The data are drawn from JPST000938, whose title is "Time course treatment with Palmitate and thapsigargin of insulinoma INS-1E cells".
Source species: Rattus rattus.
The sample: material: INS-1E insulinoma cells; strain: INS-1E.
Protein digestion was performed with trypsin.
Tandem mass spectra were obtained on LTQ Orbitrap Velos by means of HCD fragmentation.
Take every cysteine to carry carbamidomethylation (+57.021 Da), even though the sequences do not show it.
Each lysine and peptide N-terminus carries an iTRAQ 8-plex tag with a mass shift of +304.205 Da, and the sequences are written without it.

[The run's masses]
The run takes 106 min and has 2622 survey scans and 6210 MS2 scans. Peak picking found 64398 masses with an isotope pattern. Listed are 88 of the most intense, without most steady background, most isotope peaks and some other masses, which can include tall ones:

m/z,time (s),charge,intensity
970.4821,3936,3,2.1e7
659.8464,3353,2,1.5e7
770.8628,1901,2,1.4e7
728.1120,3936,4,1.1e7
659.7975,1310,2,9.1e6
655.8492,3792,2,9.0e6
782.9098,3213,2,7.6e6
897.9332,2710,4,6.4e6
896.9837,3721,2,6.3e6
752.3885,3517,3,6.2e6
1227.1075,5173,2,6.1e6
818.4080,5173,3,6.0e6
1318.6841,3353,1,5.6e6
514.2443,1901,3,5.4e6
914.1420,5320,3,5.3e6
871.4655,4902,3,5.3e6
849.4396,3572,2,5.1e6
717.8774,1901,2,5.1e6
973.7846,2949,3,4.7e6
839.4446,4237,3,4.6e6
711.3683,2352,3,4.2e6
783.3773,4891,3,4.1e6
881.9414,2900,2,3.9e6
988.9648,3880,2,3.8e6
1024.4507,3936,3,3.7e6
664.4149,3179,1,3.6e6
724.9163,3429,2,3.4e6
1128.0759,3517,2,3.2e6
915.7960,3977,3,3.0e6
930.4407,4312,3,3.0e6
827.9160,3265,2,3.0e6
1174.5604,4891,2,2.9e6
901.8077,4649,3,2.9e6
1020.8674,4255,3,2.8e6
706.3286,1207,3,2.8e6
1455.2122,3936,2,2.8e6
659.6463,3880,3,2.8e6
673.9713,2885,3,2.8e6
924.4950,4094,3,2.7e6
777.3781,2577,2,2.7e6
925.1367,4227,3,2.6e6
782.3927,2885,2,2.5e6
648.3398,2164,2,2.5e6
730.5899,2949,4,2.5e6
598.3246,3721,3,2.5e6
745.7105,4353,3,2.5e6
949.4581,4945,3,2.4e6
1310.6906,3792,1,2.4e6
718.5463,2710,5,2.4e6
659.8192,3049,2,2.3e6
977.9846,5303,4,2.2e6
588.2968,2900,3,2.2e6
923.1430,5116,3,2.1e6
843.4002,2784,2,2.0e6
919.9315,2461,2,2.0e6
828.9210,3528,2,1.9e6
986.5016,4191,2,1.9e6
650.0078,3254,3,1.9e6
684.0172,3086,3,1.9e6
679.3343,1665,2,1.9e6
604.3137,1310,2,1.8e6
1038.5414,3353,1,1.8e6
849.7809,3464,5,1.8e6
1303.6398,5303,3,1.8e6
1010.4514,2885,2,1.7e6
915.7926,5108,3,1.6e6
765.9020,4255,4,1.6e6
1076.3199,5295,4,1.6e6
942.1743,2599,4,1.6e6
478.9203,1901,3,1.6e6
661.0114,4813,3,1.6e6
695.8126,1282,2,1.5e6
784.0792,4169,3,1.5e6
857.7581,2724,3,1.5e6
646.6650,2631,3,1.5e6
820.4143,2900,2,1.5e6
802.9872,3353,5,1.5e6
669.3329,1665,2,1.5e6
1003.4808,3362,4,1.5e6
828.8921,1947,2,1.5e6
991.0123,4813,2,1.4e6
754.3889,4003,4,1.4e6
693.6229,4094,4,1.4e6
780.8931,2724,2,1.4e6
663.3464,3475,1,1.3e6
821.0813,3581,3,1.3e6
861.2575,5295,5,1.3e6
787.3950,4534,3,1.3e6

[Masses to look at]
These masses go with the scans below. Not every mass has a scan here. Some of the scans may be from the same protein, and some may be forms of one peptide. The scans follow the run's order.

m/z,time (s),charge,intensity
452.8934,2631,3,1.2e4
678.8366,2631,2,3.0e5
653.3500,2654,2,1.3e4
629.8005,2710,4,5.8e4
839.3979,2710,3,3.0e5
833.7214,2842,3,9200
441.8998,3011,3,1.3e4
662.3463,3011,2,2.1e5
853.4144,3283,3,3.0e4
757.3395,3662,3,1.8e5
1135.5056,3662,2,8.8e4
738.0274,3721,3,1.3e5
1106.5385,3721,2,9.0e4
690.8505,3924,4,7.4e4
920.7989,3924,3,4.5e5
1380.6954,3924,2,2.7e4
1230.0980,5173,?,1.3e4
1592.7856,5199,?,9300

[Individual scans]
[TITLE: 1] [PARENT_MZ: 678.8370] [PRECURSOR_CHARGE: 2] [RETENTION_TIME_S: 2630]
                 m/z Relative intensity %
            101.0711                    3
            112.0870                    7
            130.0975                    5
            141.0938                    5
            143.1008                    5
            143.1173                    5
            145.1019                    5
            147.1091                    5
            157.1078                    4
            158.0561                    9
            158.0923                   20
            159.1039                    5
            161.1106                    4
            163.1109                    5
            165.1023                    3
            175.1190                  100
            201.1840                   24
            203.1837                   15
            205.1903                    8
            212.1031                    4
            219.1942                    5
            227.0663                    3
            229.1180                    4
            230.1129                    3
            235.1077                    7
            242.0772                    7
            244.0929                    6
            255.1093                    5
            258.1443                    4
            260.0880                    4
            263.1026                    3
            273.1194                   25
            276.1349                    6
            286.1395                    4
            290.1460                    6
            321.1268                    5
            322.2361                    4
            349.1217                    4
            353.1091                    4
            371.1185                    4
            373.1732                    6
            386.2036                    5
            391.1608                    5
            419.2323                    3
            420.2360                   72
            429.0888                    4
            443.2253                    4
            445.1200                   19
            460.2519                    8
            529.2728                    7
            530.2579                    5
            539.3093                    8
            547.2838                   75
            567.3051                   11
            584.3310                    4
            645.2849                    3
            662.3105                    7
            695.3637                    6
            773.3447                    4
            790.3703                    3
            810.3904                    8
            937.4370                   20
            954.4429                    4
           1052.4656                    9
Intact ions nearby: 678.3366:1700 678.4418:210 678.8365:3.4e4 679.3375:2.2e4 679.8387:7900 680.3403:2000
Peptide: DFQDSGLDR
Posterior probability: 0.99
Next best: n/a
Fragment ions: [(175.1190, "y(1)"), (290.1460, "y(2)"), (460.2519, "y(4)"), (547.2838, "y(5)"), (662.3105, "y(6)"), (790.3703, "y(7)"), (937.4370, "y(8)"), (420.2360, "b(1)"), (567.3051, "b(2)"), (695.3637, "b(3)"), (810.3904, "b(4)"), (954.4429, "b(6)"), (157.1078, "y(1)-H2O"), (158.0923, "y(1)-NH3"), (273.1194, "y(2)-NH3"), (386.2036, "y(3)-NH3"), (443.2253, "y(4)-NH3"), (529.2728, "y(5)-H2O"), (530.2579, "y(5)-NH3"), (645.2849, "y(6)-NH3"), (773.3447, "y(7)-NH3"), (539.3093, "a(2)"), (229.1180, "internal-LD"), (242.0772, "internal-DSG-H2O"), (244.0929, "internal-QD"), (258.1443, "internal-SGL"), (260.0880, "internal-DSG"), (276.1349, "internal-FQ"), (286.1395, "internal-GLD"), (373.1732, "internal-DSGL"), (391.1608, "internal-FQD"), (101.0711, "imm(Q)"), (112.0870, "imm(R-NH3)")]

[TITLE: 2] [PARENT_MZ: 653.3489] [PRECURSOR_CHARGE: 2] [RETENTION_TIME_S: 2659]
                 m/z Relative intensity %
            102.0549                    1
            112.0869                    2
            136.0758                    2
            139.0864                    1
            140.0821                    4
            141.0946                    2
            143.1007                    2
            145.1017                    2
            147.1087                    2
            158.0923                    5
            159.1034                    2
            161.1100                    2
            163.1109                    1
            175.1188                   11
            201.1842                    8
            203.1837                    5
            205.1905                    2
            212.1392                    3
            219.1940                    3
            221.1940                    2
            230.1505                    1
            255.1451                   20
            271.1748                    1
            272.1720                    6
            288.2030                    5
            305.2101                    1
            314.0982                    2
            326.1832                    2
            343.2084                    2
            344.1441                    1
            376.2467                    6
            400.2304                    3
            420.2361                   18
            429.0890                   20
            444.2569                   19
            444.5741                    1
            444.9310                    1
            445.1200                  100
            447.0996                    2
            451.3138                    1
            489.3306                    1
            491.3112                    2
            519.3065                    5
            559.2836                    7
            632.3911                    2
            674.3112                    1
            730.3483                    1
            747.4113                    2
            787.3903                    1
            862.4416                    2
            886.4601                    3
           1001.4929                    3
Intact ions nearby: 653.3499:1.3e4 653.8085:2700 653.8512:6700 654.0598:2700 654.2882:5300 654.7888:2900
Peptide: DVLN[+0.9840]DTAPR
Posterior probability: 0.99
Next best: n/a
Fragment ions: [(175.1188, "y(1)"), (272.1720, "y(2)"), (343.2084, "y(3)"), (444.2569, "y(4)"), (559.2836, "y(5)"), (674.3112, "y(6)"), (787.3903, "y(7)"), (886.4601, "y(8)"), (420.2361, "b(1)"), (519.3065, "b(2)"), (632.3911, "b(3)"), (747.4113, "b(4)"), (862.4416, "b(5)"), (158.0923, "y(1)-NH3"), (255.1451, "y(2)-NH3"), (326.1832, "y(3)-NH3"), (491.3112, "a(2)"), (344.1441, "internal-LN[+0.9840]D"), (112.0869, "imm(R-NH3)"), (305.2101, "whole tag")]

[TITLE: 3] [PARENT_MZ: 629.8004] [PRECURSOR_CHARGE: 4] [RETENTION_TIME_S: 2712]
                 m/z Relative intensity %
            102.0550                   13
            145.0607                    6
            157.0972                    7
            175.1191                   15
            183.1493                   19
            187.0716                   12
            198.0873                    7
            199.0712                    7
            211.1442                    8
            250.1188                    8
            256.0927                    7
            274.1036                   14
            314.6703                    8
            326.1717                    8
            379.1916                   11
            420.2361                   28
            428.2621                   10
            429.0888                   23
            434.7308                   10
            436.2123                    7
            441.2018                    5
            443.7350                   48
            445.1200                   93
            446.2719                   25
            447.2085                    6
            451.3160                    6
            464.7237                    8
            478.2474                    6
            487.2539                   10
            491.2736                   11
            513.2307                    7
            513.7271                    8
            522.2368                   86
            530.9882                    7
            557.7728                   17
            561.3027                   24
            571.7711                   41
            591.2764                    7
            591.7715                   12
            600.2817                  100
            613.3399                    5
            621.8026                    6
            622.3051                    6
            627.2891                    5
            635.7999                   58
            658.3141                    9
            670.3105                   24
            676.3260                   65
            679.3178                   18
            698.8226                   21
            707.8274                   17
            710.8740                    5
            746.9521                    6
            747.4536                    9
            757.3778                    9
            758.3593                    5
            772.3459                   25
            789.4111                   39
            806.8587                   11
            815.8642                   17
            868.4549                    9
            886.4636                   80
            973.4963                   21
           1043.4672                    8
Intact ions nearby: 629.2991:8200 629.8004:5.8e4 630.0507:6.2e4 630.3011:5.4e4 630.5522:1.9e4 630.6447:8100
Peptide: DAHENGDVGASGESPLDDTAVR
Posterior probability: 0.99
Next best: n/a
Fragment ions: [(175.1191, "y(1)"), (446.2719, "y(4)"), (561.3027, "y(5)"), (676.3260, "y(6)"), (789.4111, "y(7)"), (886.4636, "y(8)"), (443.7350, "y(8)²⁺"), (973.4963, "y(9)"), (487.2539, "y(9)²⁺"), (420.2361, "b(1)"), (491.2736, "b(2)"), (314.6703, "b(3)²⁺"), (757.3778, "b(4)"), (379.1916, "b(4)²⁺"), (436.2123, "b(5)²⁺"), (464.7237, "b(6)²⁺"), (1043.4672, "b(7)"), (522.2368, "b(7)²⁺"), (571.7711, "b(8)²⁺"), (600.2817, "b(9)²⁺"), (635.7999, "b(10)²⁺"), (679.3178, "b(11)²⁺"), (707.8274, "b(12)²⁺"), (772.3459, "b(13)²⁺"), (815.8642, "b(14)²⁺"), (428.2621, "y(4)-H2O"), (658.3141, "y(6)-H2O"), (868.4549, "y(8)-H2O"), (434.7308, "y(8)-H2O²⁺"), (478.2474, "y(9)-H2O²⁺"), (513.2307, "b(7)-H2O²⁺"), (513.7271, "b(7)-NH3²⁺"), (591.2764, "b(9)-H2O²⁺"), (591.7715, "b(9)-NH3²⁺"), (627.2891, "b(10)-NH3²⁺"), (670.3105, "b(11)-H2O²⁺"), (698.8226, "b(12)-H2O²⁺"), (806.8587, "b(14)-H2O²⁺"), (145.0607, "internal-SG"), (157.0972, "internal-VG"), (183.1493, "internal-PL-CO"), (187.0716, "internal-GE"), (211.1442, "internal-PL"), (256.0927, "internal-SGE-H2O"), (274.1036, "internal-SGE"), (326.1717, "internal-PLD"), (441.2018, "internal-PLDD"), (102.0550, "imm(E)")]

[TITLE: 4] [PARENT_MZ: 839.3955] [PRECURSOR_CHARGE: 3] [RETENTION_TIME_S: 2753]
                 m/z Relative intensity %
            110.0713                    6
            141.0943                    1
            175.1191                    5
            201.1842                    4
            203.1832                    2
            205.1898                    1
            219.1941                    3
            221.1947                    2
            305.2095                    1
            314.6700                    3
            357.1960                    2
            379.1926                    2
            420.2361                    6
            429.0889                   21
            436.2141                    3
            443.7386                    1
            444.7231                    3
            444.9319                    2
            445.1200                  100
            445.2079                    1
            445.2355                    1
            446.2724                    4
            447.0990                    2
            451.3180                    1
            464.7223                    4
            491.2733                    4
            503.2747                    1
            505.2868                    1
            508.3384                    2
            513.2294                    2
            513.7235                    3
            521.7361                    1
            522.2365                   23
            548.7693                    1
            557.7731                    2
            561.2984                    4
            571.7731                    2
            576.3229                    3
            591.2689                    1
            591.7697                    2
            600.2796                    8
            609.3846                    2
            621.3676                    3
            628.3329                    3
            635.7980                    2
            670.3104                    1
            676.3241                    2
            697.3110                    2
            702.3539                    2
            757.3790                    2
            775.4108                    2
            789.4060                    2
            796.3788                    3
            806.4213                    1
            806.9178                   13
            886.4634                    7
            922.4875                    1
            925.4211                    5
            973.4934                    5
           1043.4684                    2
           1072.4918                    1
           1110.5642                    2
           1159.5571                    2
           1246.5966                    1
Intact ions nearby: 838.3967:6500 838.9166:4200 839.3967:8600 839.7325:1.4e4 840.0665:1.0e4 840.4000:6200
The same neutral mass as scan 3, in a different charge state. Recurring here: scan 3's y(1), y(4), y(5), y(6), y(7), y(8), y(8)²⁺ and y(9).
Peptide: DAHENGDVGASGESPLDDTAVR
Posterior probability: 0.99
Next best: n/a
Fragment ions: [(175.1191, "y(1)"), (446.2724, "y(4)"), (561.2984, "y(5)"), (676.3241, "y(6)"), (789.4060, "y(7)"), (886.4634, "y(8)"), (443.7386, "y(8)²⁺"), (973.4934, "y(9)"), (1159.5571, "y(11)"), (1246.5966, "y(12)"), (420.2361, "b(1)"), (491.2733, "b(2)"), (628.3329, "b(3)"), (314.6700, "b(3)²⁺"), (757.3790, "b(4)"), (379.1926, "b(4)²⁺"), (436.2141, "b(5)²⁺"), (464.7223, "b(6)²⁺"), (1043.4684, "b(7)"), (522.2365, "b(7)²⁺"), (571.7731, "b(8)²⁺"), (600.2796, "b(9)²⁺"), (635.7980, "b(10)²⁺"), (513.2294, "b(7)-H2O²⁺"), (513.7235, "b(7)-NH3²⁺"), (591.2689, "b(9)-H2O²⁺"), (591.7697, "b(9)-NH3²⁺"), (670.3104, "b(11)-H2O²⁺"), (110.0713, "imm(H)"), (305.2095, "whole tag")]

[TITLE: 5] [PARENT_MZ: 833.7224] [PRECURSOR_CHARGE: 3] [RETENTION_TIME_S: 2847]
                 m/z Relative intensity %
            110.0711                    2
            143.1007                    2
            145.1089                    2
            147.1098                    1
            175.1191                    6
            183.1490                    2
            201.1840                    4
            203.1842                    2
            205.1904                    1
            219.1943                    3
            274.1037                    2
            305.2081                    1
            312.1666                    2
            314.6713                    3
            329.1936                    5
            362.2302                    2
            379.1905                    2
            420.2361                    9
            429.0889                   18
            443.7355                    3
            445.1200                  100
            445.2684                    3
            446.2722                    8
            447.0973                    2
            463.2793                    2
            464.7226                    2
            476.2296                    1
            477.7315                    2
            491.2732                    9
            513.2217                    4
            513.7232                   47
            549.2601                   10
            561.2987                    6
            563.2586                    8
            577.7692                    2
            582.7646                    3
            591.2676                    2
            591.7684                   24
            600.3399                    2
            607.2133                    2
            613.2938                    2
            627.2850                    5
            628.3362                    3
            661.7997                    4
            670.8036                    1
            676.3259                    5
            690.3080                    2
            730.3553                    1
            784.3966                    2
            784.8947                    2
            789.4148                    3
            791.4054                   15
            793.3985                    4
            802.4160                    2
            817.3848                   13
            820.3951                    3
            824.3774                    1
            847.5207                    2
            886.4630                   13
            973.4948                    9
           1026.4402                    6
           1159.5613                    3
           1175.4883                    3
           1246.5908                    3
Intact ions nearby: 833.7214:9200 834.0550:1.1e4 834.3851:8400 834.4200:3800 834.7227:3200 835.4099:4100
Relative to scan 4, this peptide measures about 17.02 Da lighter. Shared peaks include scan 4's y(5), y(6), y(7), y(8), y(8)²⁺, y(9), y(11) and y(12). Shifted by that mass, divided by the ion's charge: that scan's b(7) to 1026.4402, b(7)²⁺ to 513.7232, b(8)²⁺ to 563.2586, b(9)²⁺ to 591.7684, b(10)²⁺ to 627.2850.
Peptide: DAHEN[-17.0265]GDVGASGESPLDDTAVR
Posterior probability: 0.65
Next best: n/a
Fragment ions: [(175.1191, "y(1)"), (446.2722, "y(4)"), (561.2987, "y(5)"), (676.3259, "y(6)"), (789.4148, "y(7)"), (886.4630, "y(8)"), (443.7355, "y(8)²⁺"), (973.4948, "y(9)"), (1159.5613, "y(11)"), (1246.5908, "y(12)"), (420.2361, "b(1)"), (491.2732, "b(2)"), (628.3362, "b(3)"), (314.6713, "b(3)²⁺"), (379.1905, "b(4)²⁺"), (1026.4402, "b(7)"), (513.7232, "b(7)²⁺"), (563.2586, "b(8)²⁺"), (591.7684, "b(9)²⁺"), (627.2850, "b(10)²⁺"), (670.8036, "b(11)²⁺"), (582.7646, "b(9)-H2O²⁺"), (661.7997, "b(11)-H2O²⁺"), (690.3080, "b(12)-H2O²⁺"), (463.2793, "a(2)"), (600.3399, "a(3)"), (274.1037, "internal-SGE"), (110.0711, "imm(H)"), (305.2081, "whole tag")]

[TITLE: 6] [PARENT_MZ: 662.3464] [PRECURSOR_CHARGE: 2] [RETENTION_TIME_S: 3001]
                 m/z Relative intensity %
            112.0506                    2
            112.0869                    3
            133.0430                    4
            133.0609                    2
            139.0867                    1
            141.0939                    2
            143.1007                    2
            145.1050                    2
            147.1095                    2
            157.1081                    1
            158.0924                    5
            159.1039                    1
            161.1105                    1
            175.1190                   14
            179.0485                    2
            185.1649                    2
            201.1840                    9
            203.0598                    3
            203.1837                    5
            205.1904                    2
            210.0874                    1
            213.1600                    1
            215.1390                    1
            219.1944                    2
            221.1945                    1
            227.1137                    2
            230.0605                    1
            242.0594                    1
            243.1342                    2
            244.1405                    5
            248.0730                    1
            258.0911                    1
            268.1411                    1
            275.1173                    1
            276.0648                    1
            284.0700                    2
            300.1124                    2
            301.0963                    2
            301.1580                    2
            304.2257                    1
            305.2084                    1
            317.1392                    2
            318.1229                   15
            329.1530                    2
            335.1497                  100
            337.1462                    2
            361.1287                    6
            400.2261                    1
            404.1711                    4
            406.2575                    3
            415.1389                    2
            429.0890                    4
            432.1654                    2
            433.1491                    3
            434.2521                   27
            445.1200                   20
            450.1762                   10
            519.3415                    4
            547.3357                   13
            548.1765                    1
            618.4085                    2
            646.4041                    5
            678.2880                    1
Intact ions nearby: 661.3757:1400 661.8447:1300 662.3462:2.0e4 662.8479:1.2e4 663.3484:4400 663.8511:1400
Peptide: ELVLDN[+0.9840]CR
Posterior probability: 0.99
Next best: n/a
Fragment ions: [(175.1190, "y(1)"), (335.1497, "y(2)"), (450.1762, "y(3)"), (678.2880, "y(5)"), (434.2521, "b(1)"), (547.3357, "b(2)"), (646.4041, "b(3)"), (157.1081, "y(1)-H2O"), (158.0924, "y(1)-NH3"), (317.1392, "y(2)-H2O"), (318.1229, "y(2)-NH3"), (432.1654, "y(3)-H2O"), (433.1491, "y(3)-NH3"), (548.1765, "y(4)-NH3"), (406.2575, "a(1)"), (519.3415, "a(2)"), (618.4085, "a(3)"), (185.1649, "internal-LV-CO"), (213.1600, "internal-LV"), (248.0730, "internal-N[+0.9840]C-CO"), (276.0648, "internal-N[+0.9840]C"), (112.0869, "imm(R-NH3)"), (133.0430, "imm(C(cam))"), (305.2084, "whole tag")]

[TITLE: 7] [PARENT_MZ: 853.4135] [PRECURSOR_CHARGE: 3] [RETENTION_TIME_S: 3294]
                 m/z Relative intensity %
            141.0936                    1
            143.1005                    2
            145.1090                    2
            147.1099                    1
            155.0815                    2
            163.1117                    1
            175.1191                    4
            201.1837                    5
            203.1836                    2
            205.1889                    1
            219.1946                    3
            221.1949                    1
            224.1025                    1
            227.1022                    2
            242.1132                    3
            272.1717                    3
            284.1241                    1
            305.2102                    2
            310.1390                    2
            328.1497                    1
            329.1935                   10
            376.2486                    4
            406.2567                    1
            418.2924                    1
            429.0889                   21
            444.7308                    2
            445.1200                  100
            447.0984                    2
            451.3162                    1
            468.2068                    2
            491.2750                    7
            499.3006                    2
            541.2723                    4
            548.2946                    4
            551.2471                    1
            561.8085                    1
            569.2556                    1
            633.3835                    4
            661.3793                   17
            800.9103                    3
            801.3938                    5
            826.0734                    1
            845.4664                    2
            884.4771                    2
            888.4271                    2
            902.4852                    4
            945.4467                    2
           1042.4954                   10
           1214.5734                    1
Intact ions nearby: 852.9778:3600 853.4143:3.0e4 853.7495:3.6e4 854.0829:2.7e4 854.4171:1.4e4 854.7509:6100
Peptide: AN[+0.9840]GLPSGPETASEPGSPYPDGPR
Posterior probability: 0.99
Next best: n/a
Fragment ions: [(175.1191, "y(1)"), (272.1717, "y(2)"), (329.1935, "y(3)"), (541.2723, "y(5)"), (801.3938, "y(7)"), (888.4271, "y(8)"), (945.4467, "y(9)"), (1042.4954, "y(10)"), (376.2486, "b(1)"), (491.2750, "b(2)"), (548.2946, "b(3)"), (661.3793, "b(4)"), (845.4664, "b(6)"), (902.4852, "b(7)"), (884.4771, "b(7)-H2O"), (633.3835, "a(4)"), (224.1025, "internal-PSG-H2O"), (242.1132, "internal-PSG"), (284.1241, "internal-GPE"), (310.1390, "internal-PET-H2O"), (328.1497, "internal-PET"), (468.2068, "internal-PSGPE"), (569.2556, "internal-PSGPET"), (305.2102, "whole tag")]

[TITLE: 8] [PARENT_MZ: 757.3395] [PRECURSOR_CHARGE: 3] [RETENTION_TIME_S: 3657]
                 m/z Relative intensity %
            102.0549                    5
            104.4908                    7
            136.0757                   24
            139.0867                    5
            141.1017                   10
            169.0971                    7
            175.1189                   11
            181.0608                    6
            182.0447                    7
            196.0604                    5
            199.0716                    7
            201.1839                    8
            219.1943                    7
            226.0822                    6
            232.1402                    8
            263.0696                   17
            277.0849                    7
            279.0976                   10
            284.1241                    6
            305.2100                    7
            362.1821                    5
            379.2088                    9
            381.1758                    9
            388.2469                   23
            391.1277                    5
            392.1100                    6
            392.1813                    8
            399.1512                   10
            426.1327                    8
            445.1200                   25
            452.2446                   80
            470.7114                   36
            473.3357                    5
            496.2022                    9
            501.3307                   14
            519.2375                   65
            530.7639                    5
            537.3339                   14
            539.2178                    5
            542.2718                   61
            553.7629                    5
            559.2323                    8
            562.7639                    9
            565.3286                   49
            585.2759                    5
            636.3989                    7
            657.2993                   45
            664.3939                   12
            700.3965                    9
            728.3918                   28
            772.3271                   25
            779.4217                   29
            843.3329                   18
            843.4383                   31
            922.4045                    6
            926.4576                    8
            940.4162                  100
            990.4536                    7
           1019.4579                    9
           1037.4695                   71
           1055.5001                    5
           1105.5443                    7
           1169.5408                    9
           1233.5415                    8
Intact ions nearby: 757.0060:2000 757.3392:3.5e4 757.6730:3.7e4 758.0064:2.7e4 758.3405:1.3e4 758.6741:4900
Peptide: M[+15.9949]LYDM[+15.9949]ENPPADDYFGR
Posterior probability: 0.99
Next best: n/a
Fragment ions: [(175.1189, "y(1)"), (232.1402, "y(2)"), (379.2088, "y(3)"), (542.2718, "y(4)"), (657.2993, "y(5)"), (772.3271, "y(6)"), (940.4162, "y(8)"), (470.7114, "y(8)²⁺"), (1037.4695, "y(9)"), (519.2375, "y(9)²⁺"), (452.2446, "b(1)"), (565.3286, "b(2)"), (728.3918, "b(3)"), (990.4536, "b(5)"), (1233.5415, "b(7)"), (362.1821, "y(3)-NH3"), (922.4045, "y(8)-H2O"), (1019.4579, "y(9)-H2O"), (501.3307, "b(2)-CH4SO"), (664.3939, "b(3)-CH4SO"), (779.4217, "b(4)-CH4SO"), (926.4576, "b(5)-CH4SO"), (1055.5001, "b(6)-CH4SO"), (1169.5408, "b(7)-CH4SO"), (537.3339, "a(2)"), (700.3965, "a(3)"), (141.1017, "internal-PA-CO"), (169.0971, "internal-PA"), (263.0696, "internal-DM[+15.9949]"), (277.0849, "internal-M[+15.9949]E"), (279.0976, "internal-YD"), (284.1241, "internal-PAD"), (381.1758, "internal-PPAD"), (391.1277, "internal-M[+15.9949]EN"), (392.1100, "internal-DM[+15.9949]E"), (392.1813, "internal-LYD"), (399.1512, "internal-PADD"), (426.1327, "internal-YDM[+15.9949]"), (496.2022, "internal-PPADD"), (539.2178, "internal-LYDM[+15.9949]"), (102.0549, "imm(E)"), (136.0757, "imm(Y)"), (305.2100, "whole tag")]

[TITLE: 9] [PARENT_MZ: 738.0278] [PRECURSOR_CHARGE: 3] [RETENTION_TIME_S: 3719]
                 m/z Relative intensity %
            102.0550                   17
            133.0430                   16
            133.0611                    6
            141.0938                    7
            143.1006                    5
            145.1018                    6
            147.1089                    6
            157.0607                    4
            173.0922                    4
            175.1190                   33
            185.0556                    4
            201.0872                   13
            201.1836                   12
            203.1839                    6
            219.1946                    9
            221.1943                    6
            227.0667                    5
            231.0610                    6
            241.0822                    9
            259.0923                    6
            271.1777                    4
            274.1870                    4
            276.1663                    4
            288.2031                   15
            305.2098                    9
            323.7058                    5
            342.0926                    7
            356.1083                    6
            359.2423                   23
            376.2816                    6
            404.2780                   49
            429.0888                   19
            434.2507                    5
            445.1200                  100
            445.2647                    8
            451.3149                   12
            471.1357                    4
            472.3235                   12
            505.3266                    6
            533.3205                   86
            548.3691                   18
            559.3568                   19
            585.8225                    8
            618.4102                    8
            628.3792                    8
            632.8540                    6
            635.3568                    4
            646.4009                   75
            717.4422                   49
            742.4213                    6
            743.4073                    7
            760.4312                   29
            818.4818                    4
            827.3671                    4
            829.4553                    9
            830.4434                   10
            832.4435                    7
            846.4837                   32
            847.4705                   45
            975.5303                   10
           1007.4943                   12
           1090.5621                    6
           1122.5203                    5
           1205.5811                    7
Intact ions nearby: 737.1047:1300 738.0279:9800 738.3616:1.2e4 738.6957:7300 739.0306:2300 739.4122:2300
Peptide: VELAEEDDCSNSSLALR
Posterior probability: 0.99
Next best: n/a
Fragment ions: [(175.1190, "y(1)"), (288.2031, "y(2)"), (359.2423, "y(3)"), (472.3235, "y(4)"), (559.3568, "y(5)"), (760.4312, "y(7)"), (847.4705, "y(8)"), (1007.4943, "y(9)"), (1122.5203, "y(10)"), (404.2780, "b(1)"), (533.3205, "b(2)"), (646.4009, "b(3)"), (717.4422, "b(4)"), (846.4837, "b(5)"), (975.5303, "b(6)"), (1090.5621, "b(7)"), (1205.5811, "b(8)"), (271.1777, "y(2)-NH3"), (742.4213, "y(7)-H2O"), (743.4073, "y(7)-NH3"), (829.4553, "y(8)-H2O"), (830.4434, "y(8)-NH3"), (376.2816, "a(1)"), (505.3266, "a(2)"), (618.4102, "a(3)"), (818.4818, "a(5)"), (173.0922, "internal-AE-CO"), (201.0872, "internal-AE"), (231.0610, "internal-DD"), (241.0822, "internal-EE-H2O"), (259.0923, "internal-EE"), (102.0550, "imm(E)"), (133.0430, "imm(C(cam))"), (305.2098, "whole tag")]

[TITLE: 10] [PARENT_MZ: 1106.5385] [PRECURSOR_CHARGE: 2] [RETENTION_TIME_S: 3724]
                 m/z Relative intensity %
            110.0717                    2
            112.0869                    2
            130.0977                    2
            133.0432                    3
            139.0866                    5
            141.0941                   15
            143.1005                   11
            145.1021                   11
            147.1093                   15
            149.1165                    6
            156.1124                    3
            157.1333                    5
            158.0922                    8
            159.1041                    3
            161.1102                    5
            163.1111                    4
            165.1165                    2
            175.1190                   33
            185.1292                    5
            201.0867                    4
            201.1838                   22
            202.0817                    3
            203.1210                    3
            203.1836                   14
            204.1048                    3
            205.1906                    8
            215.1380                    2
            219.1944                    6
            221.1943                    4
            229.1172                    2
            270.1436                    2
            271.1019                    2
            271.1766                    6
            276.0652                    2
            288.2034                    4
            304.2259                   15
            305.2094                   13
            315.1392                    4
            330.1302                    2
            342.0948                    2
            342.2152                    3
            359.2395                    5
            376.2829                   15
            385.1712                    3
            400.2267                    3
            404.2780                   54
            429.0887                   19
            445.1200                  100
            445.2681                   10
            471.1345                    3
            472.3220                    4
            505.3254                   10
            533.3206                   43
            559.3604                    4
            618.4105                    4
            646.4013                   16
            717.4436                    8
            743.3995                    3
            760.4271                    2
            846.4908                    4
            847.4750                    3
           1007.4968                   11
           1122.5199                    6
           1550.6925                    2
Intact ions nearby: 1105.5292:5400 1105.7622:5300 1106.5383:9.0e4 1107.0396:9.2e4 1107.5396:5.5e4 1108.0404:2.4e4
Same neutral mass as scan 9, in a different charge state and at about the same time. Shared peaks include that scan's y(2), y(3), y(4), y(5), y(7), y(8), y(9) and y(10).
Peptide: VELAEEDDCSNSSLALR
Posterior probability: 0.99
Next best: n/a
Fragment ions: [(175.1190, "y(1)"), (288.2034, "y(2)"), (359.2395, "y(3)"), (472.3220, "y(4)"), (559.3604, "y(5)"), (760.4271, "y(7)"), (847.4750, "y(8)"), (1007.4968, "y(9)"), (1122.5199, "y(10)"), (404.2780, "b(1)"), (533.3206, "b(2)"), (646.4013, "b(3)"), (717.4436, "b(4)"), (846.4908, "b(5)"), (158.0922, "y(1)-NH3"), (271.1766, "y(2)-NH3"), (342.2152, "y(3)-NH3"), (743.3995, "y(7)-NH3"), (376.2829, "a(1)"), (505.3254, "a(2)"), (618.4105, "a(3)"), (157.1333, "internal-LA-CO"), (185.1292, "internal-LA"), (201.0867, "internal-AE"), (202.0817, "internal-SN"), (276.0652, "internal-DC"), (330.1302, "internal-AEE"), (112.0869, "imm(R-NH3)"), (133.0432, "imm(C(cam))"), (305.2094, "whole tag")]

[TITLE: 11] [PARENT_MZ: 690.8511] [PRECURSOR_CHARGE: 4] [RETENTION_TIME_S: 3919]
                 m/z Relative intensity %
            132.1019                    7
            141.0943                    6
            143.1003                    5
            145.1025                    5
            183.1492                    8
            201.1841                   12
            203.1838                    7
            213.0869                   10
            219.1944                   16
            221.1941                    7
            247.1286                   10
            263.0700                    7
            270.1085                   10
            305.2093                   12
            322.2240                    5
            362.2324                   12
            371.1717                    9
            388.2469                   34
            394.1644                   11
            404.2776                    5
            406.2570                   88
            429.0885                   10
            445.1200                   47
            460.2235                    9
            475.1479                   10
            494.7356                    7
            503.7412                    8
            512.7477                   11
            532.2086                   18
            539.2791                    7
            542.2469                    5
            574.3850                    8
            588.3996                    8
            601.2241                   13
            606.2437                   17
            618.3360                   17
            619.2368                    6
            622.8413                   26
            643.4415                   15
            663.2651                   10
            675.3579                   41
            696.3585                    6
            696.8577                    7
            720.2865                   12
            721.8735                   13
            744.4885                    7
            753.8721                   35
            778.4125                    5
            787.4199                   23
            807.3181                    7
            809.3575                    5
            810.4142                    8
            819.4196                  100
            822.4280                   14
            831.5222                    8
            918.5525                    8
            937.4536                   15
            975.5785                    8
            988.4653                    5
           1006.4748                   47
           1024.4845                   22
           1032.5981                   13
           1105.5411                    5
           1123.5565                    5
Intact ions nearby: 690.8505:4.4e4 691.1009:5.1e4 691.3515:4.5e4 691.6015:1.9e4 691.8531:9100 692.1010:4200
Peptide: TPDGFDSVPLKTSSGGPDM[+15.9949]DL
Posterior probability: 0.99
Next best: n/a
Fragment ions: [(132.1019, "y(1)"), (247.1286, "y(2)"), (394.1644, "y(3)"), (606.2437, "y(5)"), (663.2651, "y(6)"), (720.2865, "y(7)"), (807.3181, "y(8)"), (819.4196, "y(13)²⁺"), (406.2570, "b(1)"), (618.3360, "b(3)"), (675.3579, "b(4)"), (822.4280, "b(5)"), (937.4536, "b(6)"), (1024.4845, "b(7)"), (1123.5565, "b(8)"), (542.2469, "y(5)-CH4SO"), (787.4199, "y(13)-CH4SO²⁺"), (810.4142, "y(13)-H2O²⁺"), (1006.4748, "b(7)-H2O"), (1105.5411, "b(8)-H2O"), (213.0869, "internal-PD"), (263.0700, "internal-DM[+15.9949]"), (270.1085, "internal-PDG"), (475.1479, "internal-PDM[+15.9949]D"), (532.2086, "internal-PDGFD"), (619.2368, "internal-PDGFDS"), (643.4415, "internal-PLK"), (744.4885, "internal-PLKT"), (831.5222, "internal-PLKTS"), (918.5525, "internal-PLKTSS"), (305.2093, "whole tag")]

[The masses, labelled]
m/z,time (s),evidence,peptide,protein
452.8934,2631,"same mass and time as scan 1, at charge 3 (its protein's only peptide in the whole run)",DFQDSGLDR,Tbcc (rests on one peptide)
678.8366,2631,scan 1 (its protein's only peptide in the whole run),DFQDSGLDR,Tbcc (rests on one peptide)
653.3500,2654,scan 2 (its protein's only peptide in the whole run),DVLN[+0.9840]DTAPR,Qars1 (rests on one peptide)
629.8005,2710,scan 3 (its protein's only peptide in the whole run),DAHENGDVGASGESPLDDTAVR,Gopc (rests on one peptide)
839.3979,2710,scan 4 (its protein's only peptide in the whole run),DAHENGDVGASGESPLDDTAVR,Gopc (rests on one peptide)
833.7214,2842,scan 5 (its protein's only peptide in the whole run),DAHEN[-17.0265]GDVGASGESPLDDTAVR (uncertain),"Gopc, if the peptide is right (rests on one peptide)"
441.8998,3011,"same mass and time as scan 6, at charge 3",ELVLDN[+0.9840]CR,Anp32a
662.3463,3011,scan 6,ELVLDN[+0.9840]CR,Anp32a
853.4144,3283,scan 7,AN[+0.9840]GLPSGPETASEPGSPYPDGPR,Plekha6
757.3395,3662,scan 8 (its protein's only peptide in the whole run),M[+15.9949]LYDM[+15.9949]ENPPADDYFGR,Lpp (rests on one peptide)
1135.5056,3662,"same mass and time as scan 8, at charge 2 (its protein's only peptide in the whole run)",M[+15.9949]LYDM[+15.9949]ENPPADDYFGR,Lpp (rests on one peptide)
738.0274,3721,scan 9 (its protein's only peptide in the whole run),VELAEEDDCSNSSLALR,Wnk3 (rests on one peptide)
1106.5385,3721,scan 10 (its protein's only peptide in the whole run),VELAEEDDCSNSSLALR,Wnk3 (rests on one peptide)
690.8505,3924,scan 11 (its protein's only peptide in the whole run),TPDGFDSVPLKTSSGGPDM[+15.9949]DL,Elapor1 (rests on one peptide)
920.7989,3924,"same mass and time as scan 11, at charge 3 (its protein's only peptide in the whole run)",TPDGFDSVPLKTSSGGPDM[+15.9949]DL,Elapor1 (rests on one peptide)
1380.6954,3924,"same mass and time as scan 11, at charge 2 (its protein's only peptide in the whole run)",TPDGFDSVPLKTSSGGPDM[+15.9949]DL,Elapor1 (rests on one peptide)
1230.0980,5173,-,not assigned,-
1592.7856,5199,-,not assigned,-